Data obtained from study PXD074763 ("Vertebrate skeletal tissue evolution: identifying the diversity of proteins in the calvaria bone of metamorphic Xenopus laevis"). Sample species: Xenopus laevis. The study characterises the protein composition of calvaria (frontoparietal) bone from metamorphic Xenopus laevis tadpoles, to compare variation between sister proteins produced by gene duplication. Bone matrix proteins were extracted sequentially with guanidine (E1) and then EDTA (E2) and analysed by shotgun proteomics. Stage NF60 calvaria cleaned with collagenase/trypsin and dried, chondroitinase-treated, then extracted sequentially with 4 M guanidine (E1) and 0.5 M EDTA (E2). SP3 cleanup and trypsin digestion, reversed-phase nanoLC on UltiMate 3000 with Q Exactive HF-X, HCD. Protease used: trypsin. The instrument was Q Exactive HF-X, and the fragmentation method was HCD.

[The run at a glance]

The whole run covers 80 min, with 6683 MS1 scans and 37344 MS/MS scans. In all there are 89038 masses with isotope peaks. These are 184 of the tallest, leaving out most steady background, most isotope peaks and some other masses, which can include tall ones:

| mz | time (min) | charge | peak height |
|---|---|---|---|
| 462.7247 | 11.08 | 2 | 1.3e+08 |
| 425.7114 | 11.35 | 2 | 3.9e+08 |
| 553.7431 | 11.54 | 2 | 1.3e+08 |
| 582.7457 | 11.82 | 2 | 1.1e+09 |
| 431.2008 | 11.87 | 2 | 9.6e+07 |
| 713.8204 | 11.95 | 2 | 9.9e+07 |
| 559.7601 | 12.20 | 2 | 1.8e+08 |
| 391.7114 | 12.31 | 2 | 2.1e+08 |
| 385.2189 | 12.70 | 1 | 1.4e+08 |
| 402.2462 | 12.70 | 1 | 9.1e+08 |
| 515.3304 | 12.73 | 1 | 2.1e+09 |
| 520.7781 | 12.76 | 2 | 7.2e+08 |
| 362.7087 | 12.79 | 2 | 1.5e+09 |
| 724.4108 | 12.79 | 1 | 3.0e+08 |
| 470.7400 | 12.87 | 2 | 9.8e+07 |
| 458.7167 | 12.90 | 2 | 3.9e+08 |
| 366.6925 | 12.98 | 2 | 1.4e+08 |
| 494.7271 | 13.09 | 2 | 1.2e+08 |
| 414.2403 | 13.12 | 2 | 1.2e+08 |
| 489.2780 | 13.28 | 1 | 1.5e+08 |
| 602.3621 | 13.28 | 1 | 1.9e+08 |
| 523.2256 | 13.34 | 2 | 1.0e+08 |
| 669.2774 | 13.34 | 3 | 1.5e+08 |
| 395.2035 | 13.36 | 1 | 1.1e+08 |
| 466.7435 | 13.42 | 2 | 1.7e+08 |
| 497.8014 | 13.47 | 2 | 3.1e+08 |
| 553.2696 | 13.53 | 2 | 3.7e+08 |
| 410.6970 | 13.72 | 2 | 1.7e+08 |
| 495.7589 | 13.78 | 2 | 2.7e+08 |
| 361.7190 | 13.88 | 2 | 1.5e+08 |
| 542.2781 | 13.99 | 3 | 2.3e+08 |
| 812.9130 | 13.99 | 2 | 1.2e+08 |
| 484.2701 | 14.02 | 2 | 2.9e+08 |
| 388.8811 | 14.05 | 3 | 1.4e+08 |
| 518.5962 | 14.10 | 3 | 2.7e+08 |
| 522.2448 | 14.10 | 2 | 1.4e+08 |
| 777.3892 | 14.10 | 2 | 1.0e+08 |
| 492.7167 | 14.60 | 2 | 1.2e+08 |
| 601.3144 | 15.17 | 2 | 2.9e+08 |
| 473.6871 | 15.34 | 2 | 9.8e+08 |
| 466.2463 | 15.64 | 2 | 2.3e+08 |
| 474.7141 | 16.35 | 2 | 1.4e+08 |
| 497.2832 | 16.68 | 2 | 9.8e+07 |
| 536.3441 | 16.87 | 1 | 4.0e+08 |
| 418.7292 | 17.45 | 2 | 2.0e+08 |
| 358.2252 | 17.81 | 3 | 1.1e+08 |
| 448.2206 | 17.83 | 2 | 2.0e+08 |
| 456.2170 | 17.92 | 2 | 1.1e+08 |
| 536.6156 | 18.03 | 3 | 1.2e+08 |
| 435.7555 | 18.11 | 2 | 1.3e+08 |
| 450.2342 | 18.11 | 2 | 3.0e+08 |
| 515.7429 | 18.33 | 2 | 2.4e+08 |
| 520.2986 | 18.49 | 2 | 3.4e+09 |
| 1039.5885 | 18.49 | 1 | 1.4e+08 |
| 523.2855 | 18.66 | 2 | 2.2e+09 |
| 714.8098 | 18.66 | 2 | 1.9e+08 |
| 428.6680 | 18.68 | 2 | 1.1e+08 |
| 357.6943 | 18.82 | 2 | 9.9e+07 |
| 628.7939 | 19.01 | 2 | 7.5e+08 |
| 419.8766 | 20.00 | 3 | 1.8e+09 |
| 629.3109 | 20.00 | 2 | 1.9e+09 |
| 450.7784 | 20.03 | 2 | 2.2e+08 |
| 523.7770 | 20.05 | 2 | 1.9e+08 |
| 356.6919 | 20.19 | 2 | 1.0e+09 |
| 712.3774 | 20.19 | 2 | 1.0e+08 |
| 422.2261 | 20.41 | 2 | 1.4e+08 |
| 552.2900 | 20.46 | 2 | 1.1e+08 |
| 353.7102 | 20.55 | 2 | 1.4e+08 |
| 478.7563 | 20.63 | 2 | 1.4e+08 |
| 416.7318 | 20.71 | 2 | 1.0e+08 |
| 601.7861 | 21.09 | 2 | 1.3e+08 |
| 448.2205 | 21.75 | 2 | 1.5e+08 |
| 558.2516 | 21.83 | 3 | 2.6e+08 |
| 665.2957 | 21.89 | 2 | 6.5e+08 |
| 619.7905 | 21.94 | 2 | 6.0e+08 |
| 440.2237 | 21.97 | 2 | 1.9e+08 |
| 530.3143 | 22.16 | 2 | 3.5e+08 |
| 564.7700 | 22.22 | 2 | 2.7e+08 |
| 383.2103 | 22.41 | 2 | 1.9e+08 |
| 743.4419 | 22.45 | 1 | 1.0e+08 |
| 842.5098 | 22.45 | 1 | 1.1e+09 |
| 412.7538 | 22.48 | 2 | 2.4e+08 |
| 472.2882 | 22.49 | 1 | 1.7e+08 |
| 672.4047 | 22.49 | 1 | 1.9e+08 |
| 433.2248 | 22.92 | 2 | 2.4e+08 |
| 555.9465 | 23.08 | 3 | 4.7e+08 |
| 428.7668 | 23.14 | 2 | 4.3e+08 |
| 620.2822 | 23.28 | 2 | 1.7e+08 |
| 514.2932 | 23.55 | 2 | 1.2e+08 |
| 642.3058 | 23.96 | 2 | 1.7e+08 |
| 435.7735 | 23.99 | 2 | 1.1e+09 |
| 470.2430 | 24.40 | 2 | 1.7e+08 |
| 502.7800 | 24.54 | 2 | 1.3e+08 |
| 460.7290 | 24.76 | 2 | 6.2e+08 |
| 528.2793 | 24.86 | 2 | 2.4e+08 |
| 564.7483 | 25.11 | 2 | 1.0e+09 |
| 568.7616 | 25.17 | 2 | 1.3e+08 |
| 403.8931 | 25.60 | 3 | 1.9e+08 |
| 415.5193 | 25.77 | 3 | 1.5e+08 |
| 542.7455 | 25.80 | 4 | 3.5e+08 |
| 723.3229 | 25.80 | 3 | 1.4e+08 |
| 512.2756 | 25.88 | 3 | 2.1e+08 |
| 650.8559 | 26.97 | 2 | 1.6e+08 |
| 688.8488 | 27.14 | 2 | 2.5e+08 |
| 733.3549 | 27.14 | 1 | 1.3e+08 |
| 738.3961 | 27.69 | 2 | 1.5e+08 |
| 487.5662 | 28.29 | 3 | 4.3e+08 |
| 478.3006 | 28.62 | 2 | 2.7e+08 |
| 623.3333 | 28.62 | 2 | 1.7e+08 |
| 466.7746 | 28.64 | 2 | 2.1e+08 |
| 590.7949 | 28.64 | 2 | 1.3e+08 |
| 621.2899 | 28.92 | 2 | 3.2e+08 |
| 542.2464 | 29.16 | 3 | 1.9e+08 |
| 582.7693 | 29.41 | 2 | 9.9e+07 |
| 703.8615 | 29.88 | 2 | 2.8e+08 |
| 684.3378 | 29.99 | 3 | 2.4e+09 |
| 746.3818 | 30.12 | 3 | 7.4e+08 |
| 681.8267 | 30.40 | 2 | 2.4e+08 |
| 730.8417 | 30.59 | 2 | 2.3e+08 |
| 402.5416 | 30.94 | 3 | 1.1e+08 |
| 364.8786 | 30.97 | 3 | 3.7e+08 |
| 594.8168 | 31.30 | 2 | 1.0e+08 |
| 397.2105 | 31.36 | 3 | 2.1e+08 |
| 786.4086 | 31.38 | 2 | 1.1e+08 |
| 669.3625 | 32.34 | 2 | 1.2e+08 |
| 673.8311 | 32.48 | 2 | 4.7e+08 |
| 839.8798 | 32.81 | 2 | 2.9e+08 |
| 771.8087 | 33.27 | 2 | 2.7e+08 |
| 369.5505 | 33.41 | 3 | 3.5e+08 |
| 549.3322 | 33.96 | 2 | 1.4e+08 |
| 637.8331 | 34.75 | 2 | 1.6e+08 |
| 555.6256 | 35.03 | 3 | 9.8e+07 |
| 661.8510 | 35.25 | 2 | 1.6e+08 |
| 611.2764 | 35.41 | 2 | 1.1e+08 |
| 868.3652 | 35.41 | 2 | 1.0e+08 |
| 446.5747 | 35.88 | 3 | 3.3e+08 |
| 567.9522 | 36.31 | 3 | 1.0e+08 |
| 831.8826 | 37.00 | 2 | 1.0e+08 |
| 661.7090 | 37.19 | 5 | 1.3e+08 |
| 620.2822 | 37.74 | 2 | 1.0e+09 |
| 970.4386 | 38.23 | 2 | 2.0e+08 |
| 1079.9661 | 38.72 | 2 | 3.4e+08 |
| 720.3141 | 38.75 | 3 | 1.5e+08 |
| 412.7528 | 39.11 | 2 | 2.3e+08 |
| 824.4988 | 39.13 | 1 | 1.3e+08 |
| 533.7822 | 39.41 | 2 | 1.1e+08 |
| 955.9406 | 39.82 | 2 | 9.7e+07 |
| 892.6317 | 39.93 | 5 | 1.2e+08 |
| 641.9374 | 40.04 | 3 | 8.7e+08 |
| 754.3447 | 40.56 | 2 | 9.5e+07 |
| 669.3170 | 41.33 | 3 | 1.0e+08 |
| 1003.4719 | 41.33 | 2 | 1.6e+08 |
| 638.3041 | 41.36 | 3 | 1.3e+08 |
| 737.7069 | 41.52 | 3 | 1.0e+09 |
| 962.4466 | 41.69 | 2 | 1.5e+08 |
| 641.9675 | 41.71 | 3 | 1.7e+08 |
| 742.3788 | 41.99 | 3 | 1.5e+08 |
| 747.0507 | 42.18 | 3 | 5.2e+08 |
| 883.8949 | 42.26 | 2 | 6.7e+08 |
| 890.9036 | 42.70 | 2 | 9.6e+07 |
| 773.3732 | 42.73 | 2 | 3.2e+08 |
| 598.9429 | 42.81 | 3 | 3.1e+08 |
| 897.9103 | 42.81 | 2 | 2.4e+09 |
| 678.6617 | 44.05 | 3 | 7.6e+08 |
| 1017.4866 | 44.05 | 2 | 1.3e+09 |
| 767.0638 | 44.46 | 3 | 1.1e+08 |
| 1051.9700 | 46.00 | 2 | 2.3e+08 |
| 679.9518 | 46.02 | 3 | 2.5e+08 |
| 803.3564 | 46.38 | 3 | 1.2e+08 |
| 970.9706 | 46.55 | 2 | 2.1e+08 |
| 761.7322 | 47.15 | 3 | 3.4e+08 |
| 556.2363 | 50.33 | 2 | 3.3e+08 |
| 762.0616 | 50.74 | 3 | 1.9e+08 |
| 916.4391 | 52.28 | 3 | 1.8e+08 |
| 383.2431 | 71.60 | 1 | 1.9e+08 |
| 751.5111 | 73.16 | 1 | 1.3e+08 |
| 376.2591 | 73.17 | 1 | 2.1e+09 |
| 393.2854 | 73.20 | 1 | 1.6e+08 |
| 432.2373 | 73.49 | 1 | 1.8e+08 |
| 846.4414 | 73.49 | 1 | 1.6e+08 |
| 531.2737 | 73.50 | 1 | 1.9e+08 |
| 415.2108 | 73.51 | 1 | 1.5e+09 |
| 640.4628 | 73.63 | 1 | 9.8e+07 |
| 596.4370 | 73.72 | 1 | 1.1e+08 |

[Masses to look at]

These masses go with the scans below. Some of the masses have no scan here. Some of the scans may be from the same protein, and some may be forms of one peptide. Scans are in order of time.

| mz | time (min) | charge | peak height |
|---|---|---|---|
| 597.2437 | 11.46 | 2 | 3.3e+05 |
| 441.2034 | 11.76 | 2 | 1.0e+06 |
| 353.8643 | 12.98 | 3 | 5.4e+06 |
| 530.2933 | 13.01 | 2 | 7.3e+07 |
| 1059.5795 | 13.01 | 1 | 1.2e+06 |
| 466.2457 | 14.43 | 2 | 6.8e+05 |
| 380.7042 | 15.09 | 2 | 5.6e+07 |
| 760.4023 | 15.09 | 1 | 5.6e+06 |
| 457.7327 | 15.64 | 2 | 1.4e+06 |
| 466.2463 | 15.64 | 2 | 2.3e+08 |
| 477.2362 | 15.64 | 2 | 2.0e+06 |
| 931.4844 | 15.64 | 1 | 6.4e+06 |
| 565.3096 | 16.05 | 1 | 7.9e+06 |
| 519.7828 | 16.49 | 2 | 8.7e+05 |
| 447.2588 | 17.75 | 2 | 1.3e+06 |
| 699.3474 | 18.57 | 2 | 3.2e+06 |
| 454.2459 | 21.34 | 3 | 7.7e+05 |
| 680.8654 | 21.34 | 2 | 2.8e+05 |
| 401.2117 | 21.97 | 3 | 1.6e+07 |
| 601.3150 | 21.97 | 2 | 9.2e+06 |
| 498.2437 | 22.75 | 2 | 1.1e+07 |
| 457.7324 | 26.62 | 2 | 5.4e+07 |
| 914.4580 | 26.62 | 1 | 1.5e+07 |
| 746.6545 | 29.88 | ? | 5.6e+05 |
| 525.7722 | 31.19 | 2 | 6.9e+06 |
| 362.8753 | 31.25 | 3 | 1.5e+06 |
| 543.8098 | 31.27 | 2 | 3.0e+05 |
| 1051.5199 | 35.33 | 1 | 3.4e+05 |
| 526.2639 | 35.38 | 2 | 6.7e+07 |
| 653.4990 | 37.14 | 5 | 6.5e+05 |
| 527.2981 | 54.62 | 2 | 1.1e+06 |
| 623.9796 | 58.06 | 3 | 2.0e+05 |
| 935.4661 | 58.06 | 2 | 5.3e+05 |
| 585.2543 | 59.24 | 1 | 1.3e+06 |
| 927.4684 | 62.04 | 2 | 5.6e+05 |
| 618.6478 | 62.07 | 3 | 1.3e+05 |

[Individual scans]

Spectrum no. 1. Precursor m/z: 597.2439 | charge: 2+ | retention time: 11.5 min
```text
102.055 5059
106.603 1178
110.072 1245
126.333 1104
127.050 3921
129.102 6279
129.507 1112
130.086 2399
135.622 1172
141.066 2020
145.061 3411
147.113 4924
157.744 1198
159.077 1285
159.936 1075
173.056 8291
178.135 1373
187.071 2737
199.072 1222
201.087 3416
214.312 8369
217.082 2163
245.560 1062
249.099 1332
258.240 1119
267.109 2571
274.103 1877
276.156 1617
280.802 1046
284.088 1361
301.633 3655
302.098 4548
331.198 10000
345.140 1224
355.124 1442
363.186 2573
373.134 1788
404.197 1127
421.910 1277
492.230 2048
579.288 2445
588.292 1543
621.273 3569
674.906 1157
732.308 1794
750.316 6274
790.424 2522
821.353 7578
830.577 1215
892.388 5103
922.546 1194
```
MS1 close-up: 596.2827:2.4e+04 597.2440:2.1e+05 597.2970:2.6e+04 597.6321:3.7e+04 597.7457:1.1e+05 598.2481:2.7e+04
First choice: GDEAAEEESEK [0.99]
Peak labels:
y1	147.113
y2	276.156
y3	363.186
y4	492.230
y5	621.273
y6	750.316
y7	821.353
y8	892.388
b2	173.056
b3	302.098
b4	373.134
y1-H2O	129.102
y1-NH3	130.086
y6-H2O	732.308
b3-H2O	284.088
b4-H2O	355.124
a2	145.061
a3	274.103
a4	345.140
ES-H2O internal	199.072
EA internal	201.087
ES internal	217.082
imm(E)	102.055

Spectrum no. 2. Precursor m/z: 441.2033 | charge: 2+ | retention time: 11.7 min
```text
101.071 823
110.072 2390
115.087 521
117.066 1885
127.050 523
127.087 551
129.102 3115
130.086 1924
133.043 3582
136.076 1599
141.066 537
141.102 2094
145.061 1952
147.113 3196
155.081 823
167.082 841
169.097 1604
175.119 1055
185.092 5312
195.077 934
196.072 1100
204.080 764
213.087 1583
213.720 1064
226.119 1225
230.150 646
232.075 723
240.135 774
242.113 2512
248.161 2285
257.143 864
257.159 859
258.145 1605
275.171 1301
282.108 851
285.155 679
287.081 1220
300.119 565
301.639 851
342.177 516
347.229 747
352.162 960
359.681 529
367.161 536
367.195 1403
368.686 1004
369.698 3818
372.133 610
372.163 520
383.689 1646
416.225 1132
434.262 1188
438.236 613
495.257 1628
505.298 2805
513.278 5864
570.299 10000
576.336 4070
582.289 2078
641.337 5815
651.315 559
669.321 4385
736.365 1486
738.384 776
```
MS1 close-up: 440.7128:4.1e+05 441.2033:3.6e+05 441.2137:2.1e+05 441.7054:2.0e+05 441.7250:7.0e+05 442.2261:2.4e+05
First choice: DPSSGYQK [0.99]
Peak labels:
y1	147.113
y2	275.171
y3	438.236
y4	495.257
y5	582.289
y6	669.321
y7^2	383.689
b2	213.087
b3	300.119
y1-H2O	129.102
y1-NH3	130.086
y2-H2O	257.159
y2-NH3	258.145
y6-H2O	651.315
b2-H2O	195.077
b3-H2O	282.108
a2	185.092
imm(Q)	101.071
imm(Y)	136.076
Likely also present: SGPAGPSGPR (2+, m/z 441.72): b2 145.061, y1 175.119, b3 242.113, y4 416.225, y5 513.278, y6 570.299, y7 641.337, y8 738.384

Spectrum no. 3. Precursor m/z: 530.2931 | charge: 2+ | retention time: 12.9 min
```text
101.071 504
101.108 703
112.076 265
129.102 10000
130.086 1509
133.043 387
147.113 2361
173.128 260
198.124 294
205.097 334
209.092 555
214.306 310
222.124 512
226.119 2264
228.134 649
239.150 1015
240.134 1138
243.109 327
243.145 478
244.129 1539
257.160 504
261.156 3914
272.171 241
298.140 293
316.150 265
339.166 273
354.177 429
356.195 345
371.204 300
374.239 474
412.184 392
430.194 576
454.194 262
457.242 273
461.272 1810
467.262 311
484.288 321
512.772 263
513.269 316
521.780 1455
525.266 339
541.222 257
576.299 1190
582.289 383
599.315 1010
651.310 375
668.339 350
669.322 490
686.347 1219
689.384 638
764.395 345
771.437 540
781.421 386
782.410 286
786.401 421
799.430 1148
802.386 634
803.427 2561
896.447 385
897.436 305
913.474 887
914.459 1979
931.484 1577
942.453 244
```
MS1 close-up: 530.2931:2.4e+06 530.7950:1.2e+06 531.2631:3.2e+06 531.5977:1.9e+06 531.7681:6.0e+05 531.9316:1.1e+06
First choice: KQNLDSINK [0.99]
Peak labels:
y1	147.113
y2	261.156
y3	374.239
y4	461.272
y5	576.299
y6	689.384
y7	803.427
y8	931.484
b2	257.160
b3	371.204
b4	484.288
b5	599.315
b6	686.347
b7	799.430
b8	913.474
b8^2	457.242
y1-H2O	129.102
y1-NH3	130.086
y2-H2O	243.145
y2-NH3	244.129
y7-NH3	786.401
y8-NH3	914.459
b2-H2O	239.150
b2-NH3	240.134
b3-NH3	354.177
b4-NH3	467.262
b5-NH3	582.289
b6-H2O	668.339
b6-NH3	669.322
b7-H2O	781.421
b7-NH3	782.410
b8-NH3	896.447
a1	101.108
a7	771.437
precursor-NH3^2	521.780
NL internal	228.134
QN internal	243.109
LDS-H2O internal	298.140
LDS internal	316.150
QNL internal	356.195
NLDS internal	430.194
imm(Q)	101.071

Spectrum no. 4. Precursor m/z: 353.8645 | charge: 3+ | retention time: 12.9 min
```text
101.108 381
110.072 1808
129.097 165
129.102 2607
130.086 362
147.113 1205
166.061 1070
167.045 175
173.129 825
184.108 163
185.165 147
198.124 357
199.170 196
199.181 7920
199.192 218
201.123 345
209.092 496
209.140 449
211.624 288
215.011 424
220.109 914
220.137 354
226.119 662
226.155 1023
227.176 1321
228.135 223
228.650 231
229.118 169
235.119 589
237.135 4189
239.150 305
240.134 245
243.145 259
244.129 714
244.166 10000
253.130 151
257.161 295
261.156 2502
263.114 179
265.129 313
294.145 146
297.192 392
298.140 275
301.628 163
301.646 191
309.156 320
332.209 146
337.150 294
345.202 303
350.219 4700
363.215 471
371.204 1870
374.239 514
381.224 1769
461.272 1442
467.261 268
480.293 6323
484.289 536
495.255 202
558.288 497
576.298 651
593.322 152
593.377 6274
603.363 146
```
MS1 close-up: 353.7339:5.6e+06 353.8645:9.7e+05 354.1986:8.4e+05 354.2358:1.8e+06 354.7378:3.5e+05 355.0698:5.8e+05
Same neutral mass as scan 3, at another charge and at about the same time. The peaks in common include scan 3's b2, b3, b4, y1, y2, y3, y4 and y5.
First choice: KQNLDSINK [0.99]
Peak labels:
y1	147.113
y2	261.156
y3	374.239
y4	461.272
y5	576.298
b2	257.161
b3	371.204
b4	484.289
y1-H2O	129.102
y1-NH3	130.086
y2-H2O	243.145
y2-NH3	244.129
y5-H2O	558.288
b2-H2O	239.150
b2-NH3	240.134
b4-NH3	467.261
a1	101.108

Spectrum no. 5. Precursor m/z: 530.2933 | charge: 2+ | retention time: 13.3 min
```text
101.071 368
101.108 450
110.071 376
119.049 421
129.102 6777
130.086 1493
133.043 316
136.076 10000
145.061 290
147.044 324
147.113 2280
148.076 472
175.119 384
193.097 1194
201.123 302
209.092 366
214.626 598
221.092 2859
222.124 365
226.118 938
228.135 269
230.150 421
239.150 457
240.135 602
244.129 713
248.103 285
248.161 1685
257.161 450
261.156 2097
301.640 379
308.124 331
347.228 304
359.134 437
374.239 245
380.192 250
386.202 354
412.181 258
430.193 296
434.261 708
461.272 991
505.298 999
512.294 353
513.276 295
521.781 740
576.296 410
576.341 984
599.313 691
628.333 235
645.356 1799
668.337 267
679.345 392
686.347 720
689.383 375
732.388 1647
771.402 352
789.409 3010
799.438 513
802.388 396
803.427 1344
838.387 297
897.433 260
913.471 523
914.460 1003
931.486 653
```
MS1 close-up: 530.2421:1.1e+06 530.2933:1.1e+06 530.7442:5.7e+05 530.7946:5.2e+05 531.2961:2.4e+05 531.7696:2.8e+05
The same neutral mass as scan 4, at another charge and at about the same time. Recurring here: scan 4's b2, y1, y2, y3, y4 and y5.
First choice: KQNLDSINK [0.99]
Peak labels:
y1	147.113
y2	261.156
y3	374.239
y4	461.272
y5	576.296
y6	689.383
y7	803.427
y8	931.486
b2	257.161
b5	599.313
b6	686.347
b7	799.438
b8	913.471
y1-H2O	129.102
y1-NH3	130.086
y2-NH3	244.129
y8-NH3	914.460
b2-H2O	239.150
b2-NH3	240.135
b6-H2O	668.337
a1	101.108
precursor-NH3^2	521.781
NLDS internal	430.193
imm(Q)	101.071

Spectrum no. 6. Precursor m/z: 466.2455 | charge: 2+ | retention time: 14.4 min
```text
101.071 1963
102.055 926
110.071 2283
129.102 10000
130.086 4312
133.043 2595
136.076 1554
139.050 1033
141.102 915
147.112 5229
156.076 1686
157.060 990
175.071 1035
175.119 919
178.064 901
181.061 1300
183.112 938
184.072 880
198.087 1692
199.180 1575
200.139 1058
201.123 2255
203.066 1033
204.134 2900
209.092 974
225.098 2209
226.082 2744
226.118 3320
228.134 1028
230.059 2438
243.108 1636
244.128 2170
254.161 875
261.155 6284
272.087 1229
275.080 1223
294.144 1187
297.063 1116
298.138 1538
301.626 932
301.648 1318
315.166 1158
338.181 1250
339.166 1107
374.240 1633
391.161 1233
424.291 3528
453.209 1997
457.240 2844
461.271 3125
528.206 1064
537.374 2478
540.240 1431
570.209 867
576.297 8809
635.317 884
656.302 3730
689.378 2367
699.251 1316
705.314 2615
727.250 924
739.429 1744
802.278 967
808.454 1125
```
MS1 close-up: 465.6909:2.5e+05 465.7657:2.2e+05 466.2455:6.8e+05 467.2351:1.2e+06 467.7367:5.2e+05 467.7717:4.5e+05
Relative to scan 3, this peptide measures about 128.10 Da lighter. Shared peaks include that scan's y1, y2, y3, y4, y5 and y6. Shifted by that mass: scan 3's b3 to 243.108 (b2 here).
First choice: QNLDSINK [0.99]
Peak labels:
y1	147.112
y2	261.155
y3	374.240
y4	461.271
y5	576.297
y6	689.378
b2	243.108
y1-H2O	129.102
y1-NH3	130.086
y2-NH3	244.128
b2-H2O	225.098
b2-NH3	226.082
b3-H2O	338.181
b3-NH3	339.166
b4-H2O	453.209
b5-H2O	540.240
a1	101.071
precursor-H2O^2	457.240
SIN internal	315.166

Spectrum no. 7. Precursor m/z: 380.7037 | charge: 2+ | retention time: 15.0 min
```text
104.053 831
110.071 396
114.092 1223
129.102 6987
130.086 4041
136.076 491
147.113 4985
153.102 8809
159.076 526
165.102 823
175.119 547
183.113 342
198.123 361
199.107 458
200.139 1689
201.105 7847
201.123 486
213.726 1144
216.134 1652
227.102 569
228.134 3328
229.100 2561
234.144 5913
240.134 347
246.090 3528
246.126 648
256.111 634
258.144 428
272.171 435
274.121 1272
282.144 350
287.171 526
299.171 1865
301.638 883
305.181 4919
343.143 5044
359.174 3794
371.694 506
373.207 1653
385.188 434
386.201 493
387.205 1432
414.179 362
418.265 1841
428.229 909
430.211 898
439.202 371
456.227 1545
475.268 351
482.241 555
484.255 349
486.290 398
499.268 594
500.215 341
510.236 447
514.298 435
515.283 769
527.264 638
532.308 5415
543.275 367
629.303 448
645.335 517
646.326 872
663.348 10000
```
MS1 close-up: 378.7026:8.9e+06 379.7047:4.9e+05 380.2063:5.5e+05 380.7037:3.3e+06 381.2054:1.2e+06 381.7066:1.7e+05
First choice: PMNLASK [0.99]
Peak labels:
y1	147.113
y2	234.144
y3	305.181
y4	418.265
y5	532.308
y6	663.348
b2	229.100
b3	343.143
b4	456.227
b5	527.264
y1-H2O	129.102
y1-NH3	130.086
y2-H2O	216.134
y3-H2O	287.171
y4-NH3^2	201.123
y5-H2O	514.298
y5-NH3	515.283
y5-NH3^2	258.144
y6-H2O	645.335
y6-NH3	646.326
b4-NH3	439.202
b5-NH3	510.236
a2	201.105
a4	428.229
a5	499.268
precursor-H2O^2	371.694
AS internal	159.076
NL-CO internal	200.139
NL internal	228.134
MN internal	246.090
NLA internal	299.171
MNL internal	359.174
NLAS internal	386.201
MNLA internal	430.211
imm(M)	104.053

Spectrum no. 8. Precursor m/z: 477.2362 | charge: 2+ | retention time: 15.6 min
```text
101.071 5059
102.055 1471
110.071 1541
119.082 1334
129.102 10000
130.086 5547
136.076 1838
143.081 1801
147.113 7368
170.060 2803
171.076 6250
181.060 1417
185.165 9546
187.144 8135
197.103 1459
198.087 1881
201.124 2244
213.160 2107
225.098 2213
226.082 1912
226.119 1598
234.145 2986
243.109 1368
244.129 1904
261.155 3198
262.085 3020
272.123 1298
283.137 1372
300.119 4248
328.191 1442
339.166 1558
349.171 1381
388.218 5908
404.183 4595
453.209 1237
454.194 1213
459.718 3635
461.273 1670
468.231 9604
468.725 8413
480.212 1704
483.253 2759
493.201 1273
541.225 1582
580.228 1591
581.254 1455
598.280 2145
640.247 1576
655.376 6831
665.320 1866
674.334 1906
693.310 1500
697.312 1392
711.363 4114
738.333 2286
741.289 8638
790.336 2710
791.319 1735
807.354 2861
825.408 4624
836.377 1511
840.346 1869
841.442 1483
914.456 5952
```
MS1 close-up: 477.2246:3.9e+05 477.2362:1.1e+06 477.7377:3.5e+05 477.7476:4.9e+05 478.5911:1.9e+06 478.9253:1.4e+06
Against scan 6, this peptide measures about 21.98 Da heavier. Shared peaks include scan 6's b2, y1, y2 and y4. Shifted by that mass: scan 6's y5 to 598.280, y6 to 711.363.
First choice: QNLDSINK with a sodium ion in place of a proton (+21.982 Da) (unlocalised) [0.90]
Peak labels:
y1	147.113
y2	261.155
y4	461.273
y5	598.280
y6	711.363
y7	825.408
b2	243.109
b4	493.201
b5	580.228
b6	693.310
b7	807.354
y1-H2O	129.102
y1-NH3	130.086
y2-NH3	244.129
y5-NH3	581.254
b2-H2O	225.098
b2-NH3	226.082
b3-NH3	339.166
b7-NH3	790.336
a1	101.071
a6	665.320
precursor-H2O^2	468.231
precursor-NH3^2	468.725

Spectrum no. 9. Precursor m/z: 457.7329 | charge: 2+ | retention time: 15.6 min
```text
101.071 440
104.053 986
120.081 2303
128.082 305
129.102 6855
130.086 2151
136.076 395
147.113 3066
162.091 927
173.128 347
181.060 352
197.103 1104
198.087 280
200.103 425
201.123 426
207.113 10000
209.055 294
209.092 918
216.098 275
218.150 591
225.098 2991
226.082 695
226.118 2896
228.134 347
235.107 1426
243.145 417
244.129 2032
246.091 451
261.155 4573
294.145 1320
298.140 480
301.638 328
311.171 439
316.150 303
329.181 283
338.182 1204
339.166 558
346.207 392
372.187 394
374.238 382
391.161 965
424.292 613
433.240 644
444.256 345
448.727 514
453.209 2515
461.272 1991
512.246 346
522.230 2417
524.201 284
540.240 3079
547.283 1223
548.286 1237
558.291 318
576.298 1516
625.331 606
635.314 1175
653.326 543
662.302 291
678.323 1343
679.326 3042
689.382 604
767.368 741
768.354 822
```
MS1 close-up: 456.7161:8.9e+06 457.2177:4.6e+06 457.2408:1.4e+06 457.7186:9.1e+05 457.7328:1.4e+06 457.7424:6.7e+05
Against scan 6, this peptide measures about 17.03 Da lighter. Recurring here: scan 6's y1, y2, y3, y4, y5 and y6. Moved by the same mass: scan 6's b2 to 226.082.
First choice: [Gln->pyro-Glu]-QNLDSINK [0.99]
Peak labels:
y1	147.113
y2	261.155
y3	374.238
y4	461.272
y5	576.298
y6	689.382
b2	226.082
b3	339.166
b7	768.354
y1-H2O	129.102
y1-NH3	130.086
y2-H2O	243.145
y2-NH3	244.129
y5-H2O	558.291
b2-NH3	209.055
b5-NH3	524.201
a2	198.087
a3	311.171
precursor-H2O^2	448.727
LDS-H2O internal	298.140
LDS internal	316.150
imm(Q)	101.071

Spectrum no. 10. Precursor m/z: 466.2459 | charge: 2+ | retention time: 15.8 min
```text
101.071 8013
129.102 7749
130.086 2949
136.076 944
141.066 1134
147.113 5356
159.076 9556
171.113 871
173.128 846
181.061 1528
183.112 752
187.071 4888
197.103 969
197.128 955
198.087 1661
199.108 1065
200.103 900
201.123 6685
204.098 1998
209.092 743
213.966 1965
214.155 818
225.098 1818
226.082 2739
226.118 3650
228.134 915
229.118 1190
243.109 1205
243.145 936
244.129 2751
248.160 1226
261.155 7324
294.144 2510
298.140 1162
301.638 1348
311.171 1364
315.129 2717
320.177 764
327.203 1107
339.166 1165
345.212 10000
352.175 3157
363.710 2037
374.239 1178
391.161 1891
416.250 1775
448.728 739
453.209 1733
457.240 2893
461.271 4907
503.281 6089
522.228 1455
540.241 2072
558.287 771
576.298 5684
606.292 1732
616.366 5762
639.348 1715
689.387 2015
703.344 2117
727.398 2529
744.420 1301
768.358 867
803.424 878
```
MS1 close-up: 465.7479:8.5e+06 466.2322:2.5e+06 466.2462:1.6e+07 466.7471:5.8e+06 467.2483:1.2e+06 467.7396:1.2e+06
The same precursor as scan 6. Recurring here: scan 6's b2, y1, y2, y3, y4, y5 and y6.
First choice: QNLDSINK [0.99]
Peak labels:
y1	147.113
y2	261.155
y3	374.239
y4	461.271
y5	576.298
y6	689.387
y7	803.424
b2	243.109
y1-H2O	129.102
y1-NH3	130.086
y2-H2O	243.145
y2-NH3	244.129
y5-H2O	558.287
b2-H2O	225.098
b2-NH3	226.082
b3-NH3	339.166
b4-H2O	453.209
b5-H2O	540.241
b7-NH3	768.358
a1	101.071
precursor-H2O^2	457.240

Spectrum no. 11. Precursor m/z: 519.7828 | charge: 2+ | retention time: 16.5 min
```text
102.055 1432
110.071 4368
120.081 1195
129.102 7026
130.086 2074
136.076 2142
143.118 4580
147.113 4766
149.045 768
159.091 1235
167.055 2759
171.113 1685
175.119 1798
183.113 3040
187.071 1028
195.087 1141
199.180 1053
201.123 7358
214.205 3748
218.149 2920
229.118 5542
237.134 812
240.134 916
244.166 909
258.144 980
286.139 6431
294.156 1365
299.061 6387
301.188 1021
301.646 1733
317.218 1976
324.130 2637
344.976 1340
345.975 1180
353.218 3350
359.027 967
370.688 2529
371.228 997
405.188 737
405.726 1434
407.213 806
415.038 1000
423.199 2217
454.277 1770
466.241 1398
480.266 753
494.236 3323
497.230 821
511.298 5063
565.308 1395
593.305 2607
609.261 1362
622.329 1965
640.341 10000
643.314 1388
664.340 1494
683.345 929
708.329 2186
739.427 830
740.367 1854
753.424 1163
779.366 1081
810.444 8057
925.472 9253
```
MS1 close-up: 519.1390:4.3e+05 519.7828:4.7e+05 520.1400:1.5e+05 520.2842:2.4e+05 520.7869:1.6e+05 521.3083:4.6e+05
First choice: LDGIEGHVAK [0.99]
Peak labels:
y1	147.113
y2	218.149
y3	317.218
y4	454.277
y5	511.298
y6	640.341
y7	753.424
y8	810.444
y8^2	405.726
y9	925.472
b2	229.118
b3	286.139
y1-H2O	129.102
y1-NH3	130.086
y6-H2O	622.329
a2	201.123
a3	258.144
GI-CO internal	143.118
GI internal	171.113
EG internal	187.071
GH internal	195.087
HV internal	237.134
GHV internal	294.156
EGH internal	324.130
EGHV internal	423.199
imm(E)	102.055
imm(H)	110.071

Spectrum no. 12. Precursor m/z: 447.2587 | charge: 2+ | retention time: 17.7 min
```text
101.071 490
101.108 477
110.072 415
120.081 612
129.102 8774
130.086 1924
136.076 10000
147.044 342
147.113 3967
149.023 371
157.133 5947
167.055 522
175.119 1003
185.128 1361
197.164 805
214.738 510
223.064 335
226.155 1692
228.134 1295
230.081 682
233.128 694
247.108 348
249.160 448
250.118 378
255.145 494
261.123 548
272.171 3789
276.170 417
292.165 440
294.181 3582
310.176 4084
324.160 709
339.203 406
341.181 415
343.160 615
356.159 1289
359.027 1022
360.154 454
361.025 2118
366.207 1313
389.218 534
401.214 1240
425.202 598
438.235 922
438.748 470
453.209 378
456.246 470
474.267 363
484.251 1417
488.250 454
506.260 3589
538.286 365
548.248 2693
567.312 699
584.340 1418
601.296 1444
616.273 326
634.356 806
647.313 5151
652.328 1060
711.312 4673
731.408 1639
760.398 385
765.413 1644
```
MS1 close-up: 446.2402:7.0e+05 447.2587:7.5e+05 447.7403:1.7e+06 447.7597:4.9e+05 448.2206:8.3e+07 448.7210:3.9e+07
First choice: KLNLDYK [0.99]
Peak labels:
y1	147.113
y2	310.176
y3	425.202
y4	538.286
y5	652.328
y6	765.413
b5	584.340
y1-H2O	129.102
y1-NH3	130.086
y2-H2O	292.165
b3-NH3	339.203
b4-H2O^2	226.155
b5-NH3	567.312
a1	101.108
precursor-NH3^2	438.748
NLD internal	343.160
LNLD internal	456.246
imm(Y)	136.076

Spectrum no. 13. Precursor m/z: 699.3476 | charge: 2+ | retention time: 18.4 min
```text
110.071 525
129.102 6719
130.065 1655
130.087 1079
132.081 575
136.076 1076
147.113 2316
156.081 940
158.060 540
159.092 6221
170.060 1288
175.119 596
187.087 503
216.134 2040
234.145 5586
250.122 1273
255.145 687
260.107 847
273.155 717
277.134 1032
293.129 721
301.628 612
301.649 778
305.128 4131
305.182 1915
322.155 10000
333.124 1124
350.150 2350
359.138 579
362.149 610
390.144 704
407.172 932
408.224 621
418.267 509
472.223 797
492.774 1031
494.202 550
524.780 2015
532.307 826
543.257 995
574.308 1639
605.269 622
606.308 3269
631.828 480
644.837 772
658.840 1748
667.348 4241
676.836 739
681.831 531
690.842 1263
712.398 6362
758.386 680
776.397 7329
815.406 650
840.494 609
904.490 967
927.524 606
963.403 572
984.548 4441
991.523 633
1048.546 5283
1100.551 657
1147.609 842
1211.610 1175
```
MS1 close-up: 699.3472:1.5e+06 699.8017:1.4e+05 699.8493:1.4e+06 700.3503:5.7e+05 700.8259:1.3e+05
Relative to scan 7, this peptide measures about 637.29 Da heavier. Shared peaks include scan 7's y1, y2, y3, y4 and y5.
First choice: WYGSKPM[Oxidation]NLASK [0.99]
Peak labels:
y1	147.113
y2	234.145
y3	305.182
y4	418.267
y5	532.307
y7	776.397
y8	904.490
y9	991.523
y10	1048.546
y10^2	524.780
y11	1211.610
y11^2	606.308
b2	350.150
b3	407.172
b4	494.202
y1-H2O	129.102
y1-NH3	130.087
y2-H2O	216.134
y7-CH4SO	712.398
y7-H2O	758.386
y8-CH4SO	840.494
y9-CH4SO	927.524
y10-CH4SO	984.548
y10-CH4SO^2	492.774
y11-CH4SO	1147.609
y11-CH4SO^2	574.308
b5-NH3	605.269
b8-NH3	963.403
b10-CH4SO	1100.551
a2	322.155
precursor-CH4SO^2	667.348
GSK-H2O internal	255.145
GSK internal	273.155
PM[Oxidation]N internal	359.138
PM[Oxidation]NL internal	472.223
PM[Oxidation]NLA internal	543.257
imm(Y)	136.076
imm(W)	159.092

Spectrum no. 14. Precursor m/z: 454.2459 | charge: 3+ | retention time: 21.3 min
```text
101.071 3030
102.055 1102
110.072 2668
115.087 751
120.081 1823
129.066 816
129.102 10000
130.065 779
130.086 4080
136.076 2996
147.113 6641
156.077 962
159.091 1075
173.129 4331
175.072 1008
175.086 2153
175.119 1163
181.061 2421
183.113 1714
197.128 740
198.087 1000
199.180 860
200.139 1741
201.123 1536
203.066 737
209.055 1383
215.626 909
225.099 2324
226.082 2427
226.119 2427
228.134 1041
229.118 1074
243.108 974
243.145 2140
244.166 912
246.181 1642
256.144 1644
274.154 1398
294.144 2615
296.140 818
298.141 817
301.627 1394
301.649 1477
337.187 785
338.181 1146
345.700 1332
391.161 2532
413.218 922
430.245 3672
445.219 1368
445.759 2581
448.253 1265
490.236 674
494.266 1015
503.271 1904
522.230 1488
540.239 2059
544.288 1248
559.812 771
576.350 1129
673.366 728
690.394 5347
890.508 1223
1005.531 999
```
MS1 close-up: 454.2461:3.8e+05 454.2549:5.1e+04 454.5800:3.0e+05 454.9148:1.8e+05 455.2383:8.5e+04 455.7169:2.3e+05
Compared with scan 10, the neutral mass is about 429.24 Da heavier. The peaks in common include that scan's b2 and y1. Moved by the same mass: scan 10's y2 to 690.394 (y5 here), y4 to 890.508 (y7 here), y5 to 1005.531 (y8 here).
First choice: QNLDSINKW[Oxidation]VK [0.90]
Peak labels:
y1	147.113
y2	246.181
y3	448.253
y4	576.350
y5	690.394
y5^2	345.700
y7	890.508
y7^2	445.759
y8	1005.531
y8^2	503.271
y9^2	559.812
b2	243.108
y1-H2O	129.102
y1-NH3	130.086
y3-H2O	430.245
y5-NH3	673.366
y5-NH3^2	337.187
y8-H2O^2	494.266
b2-H2O	225.099
b2-NH3	226.082
b3-H2O	338.181
b5-H2O	540.239
a1	101.071
NKW[Oxidation] internal	445.219
NKW[Oxidation]V internal	544.288
imm(W)	159.091

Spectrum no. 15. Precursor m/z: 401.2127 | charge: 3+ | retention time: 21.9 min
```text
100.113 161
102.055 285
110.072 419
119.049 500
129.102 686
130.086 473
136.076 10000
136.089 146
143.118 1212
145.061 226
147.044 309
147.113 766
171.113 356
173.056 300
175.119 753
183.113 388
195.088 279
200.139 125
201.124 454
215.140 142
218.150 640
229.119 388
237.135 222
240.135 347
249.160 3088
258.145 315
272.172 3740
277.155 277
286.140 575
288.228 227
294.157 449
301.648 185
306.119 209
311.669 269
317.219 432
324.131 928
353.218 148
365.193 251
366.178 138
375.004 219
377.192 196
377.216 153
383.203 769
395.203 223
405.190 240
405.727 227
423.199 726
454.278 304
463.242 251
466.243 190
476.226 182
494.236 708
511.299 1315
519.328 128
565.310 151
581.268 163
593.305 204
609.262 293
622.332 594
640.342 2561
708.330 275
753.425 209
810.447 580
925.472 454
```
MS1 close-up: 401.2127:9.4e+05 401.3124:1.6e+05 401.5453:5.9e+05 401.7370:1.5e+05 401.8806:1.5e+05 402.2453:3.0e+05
Relative to scan 11, the neutral mass is about 163.07 Da heavier. Shared peaks include that scan's y3, y4, y5, y6, y7, y8, y8^2 and y9.
First choice: YLDGIEGHVAK [0.99]
Peak labels:
y1	147.113
y2	218.150
y3	317.219
y4	454.278
y5	511.299
y6	640.342
y7	753.425
y7^2	377.216
y8	810.447
y8^2	405.727
y9	925.472
y9^2	463.242
b2	277.155
y1-H2O	129.102
y1-NH3	130.086
y2-H2O	200.139
y2-NH3	201.124
y6-H2O	622.332
y6-H2O^2	311.669
a2	249.160
GI-CO internal	143.118
DG-CO internal	145.061
GI internal	171.113
DG internal	173.056
GH internal	195.088
LD internal	229.119
HV internal	237.135
LDG internal	286.140
GHV internal	294.157
EGH-H2O internal	306.119
EGH internal	324.131
GHVA internal	365.193
EGHV internal	423.199
imm(E)	102.055
imm(H)	110.072
imm(Y)	136.076

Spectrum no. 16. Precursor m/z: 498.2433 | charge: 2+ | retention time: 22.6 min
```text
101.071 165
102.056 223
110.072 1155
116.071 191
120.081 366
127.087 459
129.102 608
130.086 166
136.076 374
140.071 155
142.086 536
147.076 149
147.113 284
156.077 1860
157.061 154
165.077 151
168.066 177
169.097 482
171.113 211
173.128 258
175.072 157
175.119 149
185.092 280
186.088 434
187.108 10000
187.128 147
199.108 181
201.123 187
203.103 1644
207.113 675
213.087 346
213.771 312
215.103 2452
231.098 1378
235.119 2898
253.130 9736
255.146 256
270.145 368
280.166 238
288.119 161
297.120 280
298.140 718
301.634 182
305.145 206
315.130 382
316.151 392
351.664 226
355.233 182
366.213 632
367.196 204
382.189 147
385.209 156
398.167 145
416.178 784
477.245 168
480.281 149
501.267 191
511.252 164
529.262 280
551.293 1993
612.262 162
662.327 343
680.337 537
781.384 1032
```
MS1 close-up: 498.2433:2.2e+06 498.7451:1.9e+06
First choice: DVTEGQIPH [0.99]
Peak labels:
y1	156.077
y2	253.130
y3	366.213
y5	551.293
y6	680.337
y7	781.384
b2	215.103
b3	316.151
y2-H2O	235.119
y4-NH3	477.245
y6-H2O	662.327
y7-H2O^2	382.189
b3-H2O	298.140
b6-H2O	612.262
a2	187.108
VT-CO internal	173.128
GQ internal	186.088
VT internal	201.123
TE-CO internal	203.103
TE-H2O internal	213.087
TE internal	231.098
TEG internal	288.119
EGQ-H2O internal	297.120
EGQ internal	315.130
TEGQ internal	416.178
imm(Q)	101.071
imm(E)	102.056
imm(H)	110.072

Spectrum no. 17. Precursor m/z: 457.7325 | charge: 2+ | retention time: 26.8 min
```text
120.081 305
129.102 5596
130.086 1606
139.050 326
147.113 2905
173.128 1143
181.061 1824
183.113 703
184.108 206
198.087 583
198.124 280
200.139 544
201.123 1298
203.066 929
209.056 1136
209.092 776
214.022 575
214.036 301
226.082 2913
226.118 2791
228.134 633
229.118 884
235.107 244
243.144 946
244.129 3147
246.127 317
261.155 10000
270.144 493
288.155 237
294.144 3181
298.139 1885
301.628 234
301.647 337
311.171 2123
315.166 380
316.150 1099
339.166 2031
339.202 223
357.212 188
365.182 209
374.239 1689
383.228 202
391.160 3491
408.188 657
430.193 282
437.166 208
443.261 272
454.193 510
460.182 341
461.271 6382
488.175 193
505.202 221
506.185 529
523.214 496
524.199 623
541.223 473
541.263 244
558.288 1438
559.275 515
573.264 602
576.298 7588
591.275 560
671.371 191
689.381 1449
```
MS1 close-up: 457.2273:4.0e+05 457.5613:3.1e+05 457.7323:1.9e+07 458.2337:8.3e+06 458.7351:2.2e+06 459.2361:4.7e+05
Same precursor as scan 9, but 11 min later. The peaks in common include that scan's b2, b3, y1, y2, y3, y4, y5 and y6.
First choice: [Gln->pyro-Glu]-QNLDSINK [0.99]
Peak labels:
y1	147.113
y2	261.155
y3	374.239
y4	461.271
y5	576.298
y6	689.381
b2	226.082
b3	339.166
b4	454.193
b5	541.223
y1-H2O	129.102
y1-NH3	130.086
y2-H2O	243.144
y2-NH3	244.129
y3-NH3	357.212
y4-H2O	443.261
y5-H2O	558.288
y5-NH3	559.275
y6-H2O	671.371
b2-NH3	209.056
b4-NH3	437.166
b5-H2O	523.214
b5-NH3	524.199
a2	198.087
a3	311.171
SI-CO internal	173.128
SI-H2O internal	183.113
NL-CO internal	200.139
SI internal	201.123
DS internal	203.066
NL internal	228.134
LD internal	229.118
LDS-H2O internal	298.139
SIN internal	315.166
LDS internal	316.150
NLDS internal	430.193

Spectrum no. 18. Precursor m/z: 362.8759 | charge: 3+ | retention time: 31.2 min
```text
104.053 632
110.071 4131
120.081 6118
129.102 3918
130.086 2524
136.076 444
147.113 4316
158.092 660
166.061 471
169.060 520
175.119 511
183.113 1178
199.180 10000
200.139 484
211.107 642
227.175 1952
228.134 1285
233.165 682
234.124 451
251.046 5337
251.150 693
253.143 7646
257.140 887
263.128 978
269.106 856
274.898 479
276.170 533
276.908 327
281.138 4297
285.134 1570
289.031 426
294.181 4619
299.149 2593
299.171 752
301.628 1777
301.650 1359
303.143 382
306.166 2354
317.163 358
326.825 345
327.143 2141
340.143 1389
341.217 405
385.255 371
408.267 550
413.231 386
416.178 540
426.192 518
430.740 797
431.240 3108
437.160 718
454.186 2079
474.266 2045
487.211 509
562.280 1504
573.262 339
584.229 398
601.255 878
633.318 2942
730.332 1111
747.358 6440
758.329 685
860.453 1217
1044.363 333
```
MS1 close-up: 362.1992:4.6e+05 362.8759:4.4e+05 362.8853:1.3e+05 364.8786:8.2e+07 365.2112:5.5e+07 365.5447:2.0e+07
First choice: ILLNAMHFK [0.99]
Peak labels:
y1	147.113
y2	294.181
y3	431.240
y4	562.280
y5	633.318
y5^2	317.163
y6	747.358
b2	227.175
y1-H2O	129.102
y1-NH3	130.086
y2-H2O	276.170
y3-H2O	413.231
y6-NH3	730.332
a2	199.180
LN-CO internal	200.139
LN internal	228.134
HF-CO internal	257.140
MH internal	269.106
HF internal	285.134
LNA internal	299.171
AMH internal	340.143
LLN internal	341.217
MHF internal	416.178
NAMH internal	454.186
AMHF internal	487.211
imm(M)	104.053
imm(H)	110.071
imm(F)	120.081

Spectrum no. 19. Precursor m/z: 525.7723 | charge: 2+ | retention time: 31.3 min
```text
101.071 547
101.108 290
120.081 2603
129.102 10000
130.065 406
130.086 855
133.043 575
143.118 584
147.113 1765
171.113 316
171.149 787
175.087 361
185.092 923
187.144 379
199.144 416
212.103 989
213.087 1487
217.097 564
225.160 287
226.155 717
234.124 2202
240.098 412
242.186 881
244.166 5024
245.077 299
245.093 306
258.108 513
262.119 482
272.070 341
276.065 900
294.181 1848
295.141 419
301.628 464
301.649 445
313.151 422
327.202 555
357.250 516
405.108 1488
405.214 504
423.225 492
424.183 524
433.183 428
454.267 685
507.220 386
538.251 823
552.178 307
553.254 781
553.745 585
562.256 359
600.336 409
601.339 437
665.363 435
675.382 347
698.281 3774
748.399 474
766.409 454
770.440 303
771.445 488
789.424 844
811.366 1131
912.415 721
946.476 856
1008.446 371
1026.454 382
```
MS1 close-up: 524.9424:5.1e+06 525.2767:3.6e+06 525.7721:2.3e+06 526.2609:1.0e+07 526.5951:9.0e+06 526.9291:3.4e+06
First choice: NFNNGFLPK [0.99]
Peak labels:
y1	147.113
y2	244.166
y3	357.250
y6	675.382
y7	789.424
b2	262.119
y1-H2O	129.102
y1-NH3	130.086
y2-H2O	226.155
b2-NH3	245.093
a2	234.124
FNNG internal	433.183
imm(K)	101.108
imm(F)	120.081

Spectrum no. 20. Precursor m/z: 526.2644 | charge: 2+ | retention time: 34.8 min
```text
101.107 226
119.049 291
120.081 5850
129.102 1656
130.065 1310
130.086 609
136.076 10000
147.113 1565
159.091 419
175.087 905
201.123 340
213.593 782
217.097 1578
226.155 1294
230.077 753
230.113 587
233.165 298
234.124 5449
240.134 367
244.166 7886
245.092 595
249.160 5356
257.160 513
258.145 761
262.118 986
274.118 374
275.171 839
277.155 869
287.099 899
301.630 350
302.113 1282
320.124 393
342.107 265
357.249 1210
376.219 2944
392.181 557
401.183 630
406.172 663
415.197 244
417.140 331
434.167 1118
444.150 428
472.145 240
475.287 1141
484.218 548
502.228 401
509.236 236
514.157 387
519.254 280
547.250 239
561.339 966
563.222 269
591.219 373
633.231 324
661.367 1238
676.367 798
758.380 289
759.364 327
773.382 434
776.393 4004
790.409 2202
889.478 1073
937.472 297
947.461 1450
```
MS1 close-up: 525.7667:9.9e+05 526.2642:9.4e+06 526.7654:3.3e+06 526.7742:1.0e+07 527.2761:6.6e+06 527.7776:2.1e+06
Against scan 19, this peptide measures about 0.98 Da heavier. The peaks in common include scan 19's b2, y1, y2 and y3. Moved by the same mass: that scan's y6 to 676.367, y7 to 790.409.
First choice: NFNN[Deamidated]GFLPK [0.99]
Peak labels:
y1	147.113
y2	244.166
y3	357.249
y5	561.339
y6	676.367
y7	790.409
y8	937.472
b2	262.118
y1-H2O	129.102
y1-NH3	130.086
y2-H2O	226.155
y7-NH3	773.382
b2-NH3	245.092
a2	234.124
NN[Deamidated]G internal	287.099
N[Deamidated]GF internal	320.124
FNN[Deamidated]G internal	434.167
imm(K)	101.107
imm(F)	120.081

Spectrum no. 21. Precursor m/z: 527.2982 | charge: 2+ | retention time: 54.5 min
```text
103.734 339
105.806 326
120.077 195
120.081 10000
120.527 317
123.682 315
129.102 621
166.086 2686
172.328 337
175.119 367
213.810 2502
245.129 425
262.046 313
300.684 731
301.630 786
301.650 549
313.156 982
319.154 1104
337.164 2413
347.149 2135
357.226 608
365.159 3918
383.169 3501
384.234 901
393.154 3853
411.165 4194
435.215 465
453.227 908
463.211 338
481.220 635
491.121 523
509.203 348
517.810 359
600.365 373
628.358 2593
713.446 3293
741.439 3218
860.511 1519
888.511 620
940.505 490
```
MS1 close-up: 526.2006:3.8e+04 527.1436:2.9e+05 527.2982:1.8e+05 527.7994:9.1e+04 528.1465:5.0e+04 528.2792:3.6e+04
First choice: INRPFIFF [0.98]
Peak labels:
y1	166.086
y2	313.156
y7	940.505
b3	384.234
b5	628.358
b6	741.439
b7	888.511
a5	600.365
a6	713.446
a7	860.511
imm(F)	120.081

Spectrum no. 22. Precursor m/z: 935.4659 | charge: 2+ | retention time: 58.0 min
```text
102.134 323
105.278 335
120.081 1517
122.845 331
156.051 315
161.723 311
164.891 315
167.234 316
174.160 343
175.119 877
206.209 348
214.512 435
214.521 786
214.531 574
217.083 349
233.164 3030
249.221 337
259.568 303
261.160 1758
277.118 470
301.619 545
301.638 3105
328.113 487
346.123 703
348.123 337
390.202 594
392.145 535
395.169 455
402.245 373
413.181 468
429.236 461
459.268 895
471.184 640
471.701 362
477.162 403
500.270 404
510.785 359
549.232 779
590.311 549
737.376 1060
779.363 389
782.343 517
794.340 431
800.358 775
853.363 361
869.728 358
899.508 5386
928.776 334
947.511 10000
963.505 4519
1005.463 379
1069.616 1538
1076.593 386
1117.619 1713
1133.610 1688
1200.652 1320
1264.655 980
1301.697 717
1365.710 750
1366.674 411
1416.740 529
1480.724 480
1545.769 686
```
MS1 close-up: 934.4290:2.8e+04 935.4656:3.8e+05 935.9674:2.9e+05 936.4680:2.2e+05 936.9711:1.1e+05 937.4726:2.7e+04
First choice: LFEDTMGLP[Oxidation]LFMGQVR [0.95]
Peak labels:
y1	175.119
y3	402.245
y4	459.268
y5	590.311
y6	737.376
y8	963.505
y9	1076.593
y10	1133.610
y11	1264.655
y12	1365.710
y13	1480.724
b2	261.160
b3	390.202
b7	794.340
a2	233.164
EDT-H2O internal	328.113
EDT internal	346.123
DTM internal	348.123
FED internal	392.145
EDTM internal	477.162
imm(F)	120.081

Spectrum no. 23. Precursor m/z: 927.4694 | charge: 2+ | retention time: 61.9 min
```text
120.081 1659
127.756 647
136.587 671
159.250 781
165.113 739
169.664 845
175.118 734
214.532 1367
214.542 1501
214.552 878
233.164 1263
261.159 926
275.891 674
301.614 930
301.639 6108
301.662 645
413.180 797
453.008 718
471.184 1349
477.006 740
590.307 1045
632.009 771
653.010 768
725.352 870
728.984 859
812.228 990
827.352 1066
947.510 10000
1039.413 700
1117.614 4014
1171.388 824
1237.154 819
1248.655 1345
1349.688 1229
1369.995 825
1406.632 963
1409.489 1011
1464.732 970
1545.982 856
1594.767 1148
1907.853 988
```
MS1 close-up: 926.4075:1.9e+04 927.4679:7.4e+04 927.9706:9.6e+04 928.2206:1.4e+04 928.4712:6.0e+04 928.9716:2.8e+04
Relative to scan 22, this peptide measures about 15.99 Da lighter. Shared peaks include scan 22's b2, y1 and y5. Shifted by that mass: that scan's y8 to 947.510, y10 to 1117.614, y11 to 1248.655, y13 to 1464.732.
First choice: LFEDTMGLPLFMGQVR [0.99]
Peak labels:
y1	175.118
y5	590.307
y8	947.510
y10	1117.614
y11	1248.655
y13	1464.732
b2	261.159
a2	233.164
imm(F)	120.081

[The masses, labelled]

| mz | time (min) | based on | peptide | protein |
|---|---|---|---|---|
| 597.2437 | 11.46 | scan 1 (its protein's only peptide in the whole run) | GDEAAEEESEK | nefl (rests on one peptide) |
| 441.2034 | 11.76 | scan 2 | DPSSGYQK | serpinf2.L |
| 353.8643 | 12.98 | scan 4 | KQNLDSINK | serpinf2.L |
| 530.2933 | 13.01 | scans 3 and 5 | KQNLDSINK | serpinf2.L |
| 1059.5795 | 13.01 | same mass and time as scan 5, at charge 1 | KQNLDSINK | serpinf2.L |
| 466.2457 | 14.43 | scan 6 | QNLDSINK | serpinf2.L |
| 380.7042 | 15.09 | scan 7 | PMNLASK | serpinf2.L |
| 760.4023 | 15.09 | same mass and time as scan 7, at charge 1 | PMNLASK | serpinf2.L |
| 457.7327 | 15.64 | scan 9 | [Gln->pyro-Glu]-QNLDSINK | serpinf2.L |
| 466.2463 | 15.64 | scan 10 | QNLDSINK | serpinf2.L |
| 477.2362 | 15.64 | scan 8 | QNLDSINK + a sodium ion in place of a proton (+21.982 Da) (site open) | serpinf2.L |
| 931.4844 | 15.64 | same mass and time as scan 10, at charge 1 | QNLDSINK | serpinf2.L |
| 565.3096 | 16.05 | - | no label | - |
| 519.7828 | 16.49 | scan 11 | LDGIEGHVAK | serpinf2.L |
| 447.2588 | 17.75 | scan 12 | KLNLDYK | serpinf2.L |
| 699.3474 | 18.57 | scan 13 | WYGSKPM[Oxidation]NLASK | serpinf2.L |
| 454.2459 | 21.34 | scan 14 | QNLDSINKW[Oxidation]VK | serpinf2.L |
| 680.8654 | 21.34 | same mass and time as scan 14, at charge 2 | QNLDSINKW[Oxidation]VK | serpinf2.L |
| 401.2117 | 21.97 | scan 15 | YLDGIEGHVAK | serpinf2.L |
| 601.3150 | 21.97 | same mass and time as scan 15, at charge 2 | YLDGIEGHVAK | serpinf2.L |
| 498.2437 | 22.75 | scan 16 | DVTEGQIPH | serpinf2.L |
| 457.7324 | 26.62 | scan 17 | [Gln->pyro-Glu]-QNLDSINK | serpinf2.L |
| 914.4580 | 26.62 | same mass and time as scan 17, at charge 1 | [Gln->pyro-Glu]-QNLDSINK | serpinf2.L |
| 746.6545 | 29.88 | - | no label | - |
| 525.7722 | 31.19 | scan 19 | NFNNGFLPK | serpinf2.L |
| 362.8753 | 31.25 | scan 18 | ILLNAMHFK | serpinf2.L |
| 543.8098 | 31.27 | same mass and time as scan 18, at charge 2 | ILLNAMHFK | serpinf2.L |
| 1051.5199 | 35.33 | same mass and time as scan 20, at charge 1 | NFNN[Deamidated]GFLPK | serpinf2.L |
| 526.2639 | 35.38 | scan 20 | NFNN[Deamidated]GFLPK | serpinf2.L |
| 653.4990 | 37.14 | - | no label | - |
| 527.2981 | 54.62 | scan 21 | INRPFIFF | serpinf2.L |
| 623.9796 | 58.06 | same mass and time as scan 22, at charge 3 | LFEDTMGLP[Oxidation]LFMGQVR | serpinf2.L |
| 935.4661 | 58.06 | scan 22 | LFEDTMGLP[Oxidation]LFMGQVR | serpinf2.L |
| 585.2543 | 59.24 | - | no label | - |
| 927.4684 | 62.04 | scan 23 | LFEDTMGLPLFMGQVR | serpinf2.L |
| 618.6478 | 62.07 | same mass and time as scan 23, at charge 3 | LFEDTMGLPLFMGQVR | serpinf2.L |

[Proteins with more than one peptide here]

- Scans 2, 3, 4, 5, 6, 7, 8, 9, 10, 11, 12, 13, 14, 15, 16, 17, 18, 19, 20, 21, 22 and 23: 14 peptides of Alpha-2-antiplasmin isoform X1 (serpinf2.L, A0A1L8HD88). These scans cover residues 318-329, 331-351, 363-371, 412-422, 471-477, 543-574 and 583-591 of its 591 residues.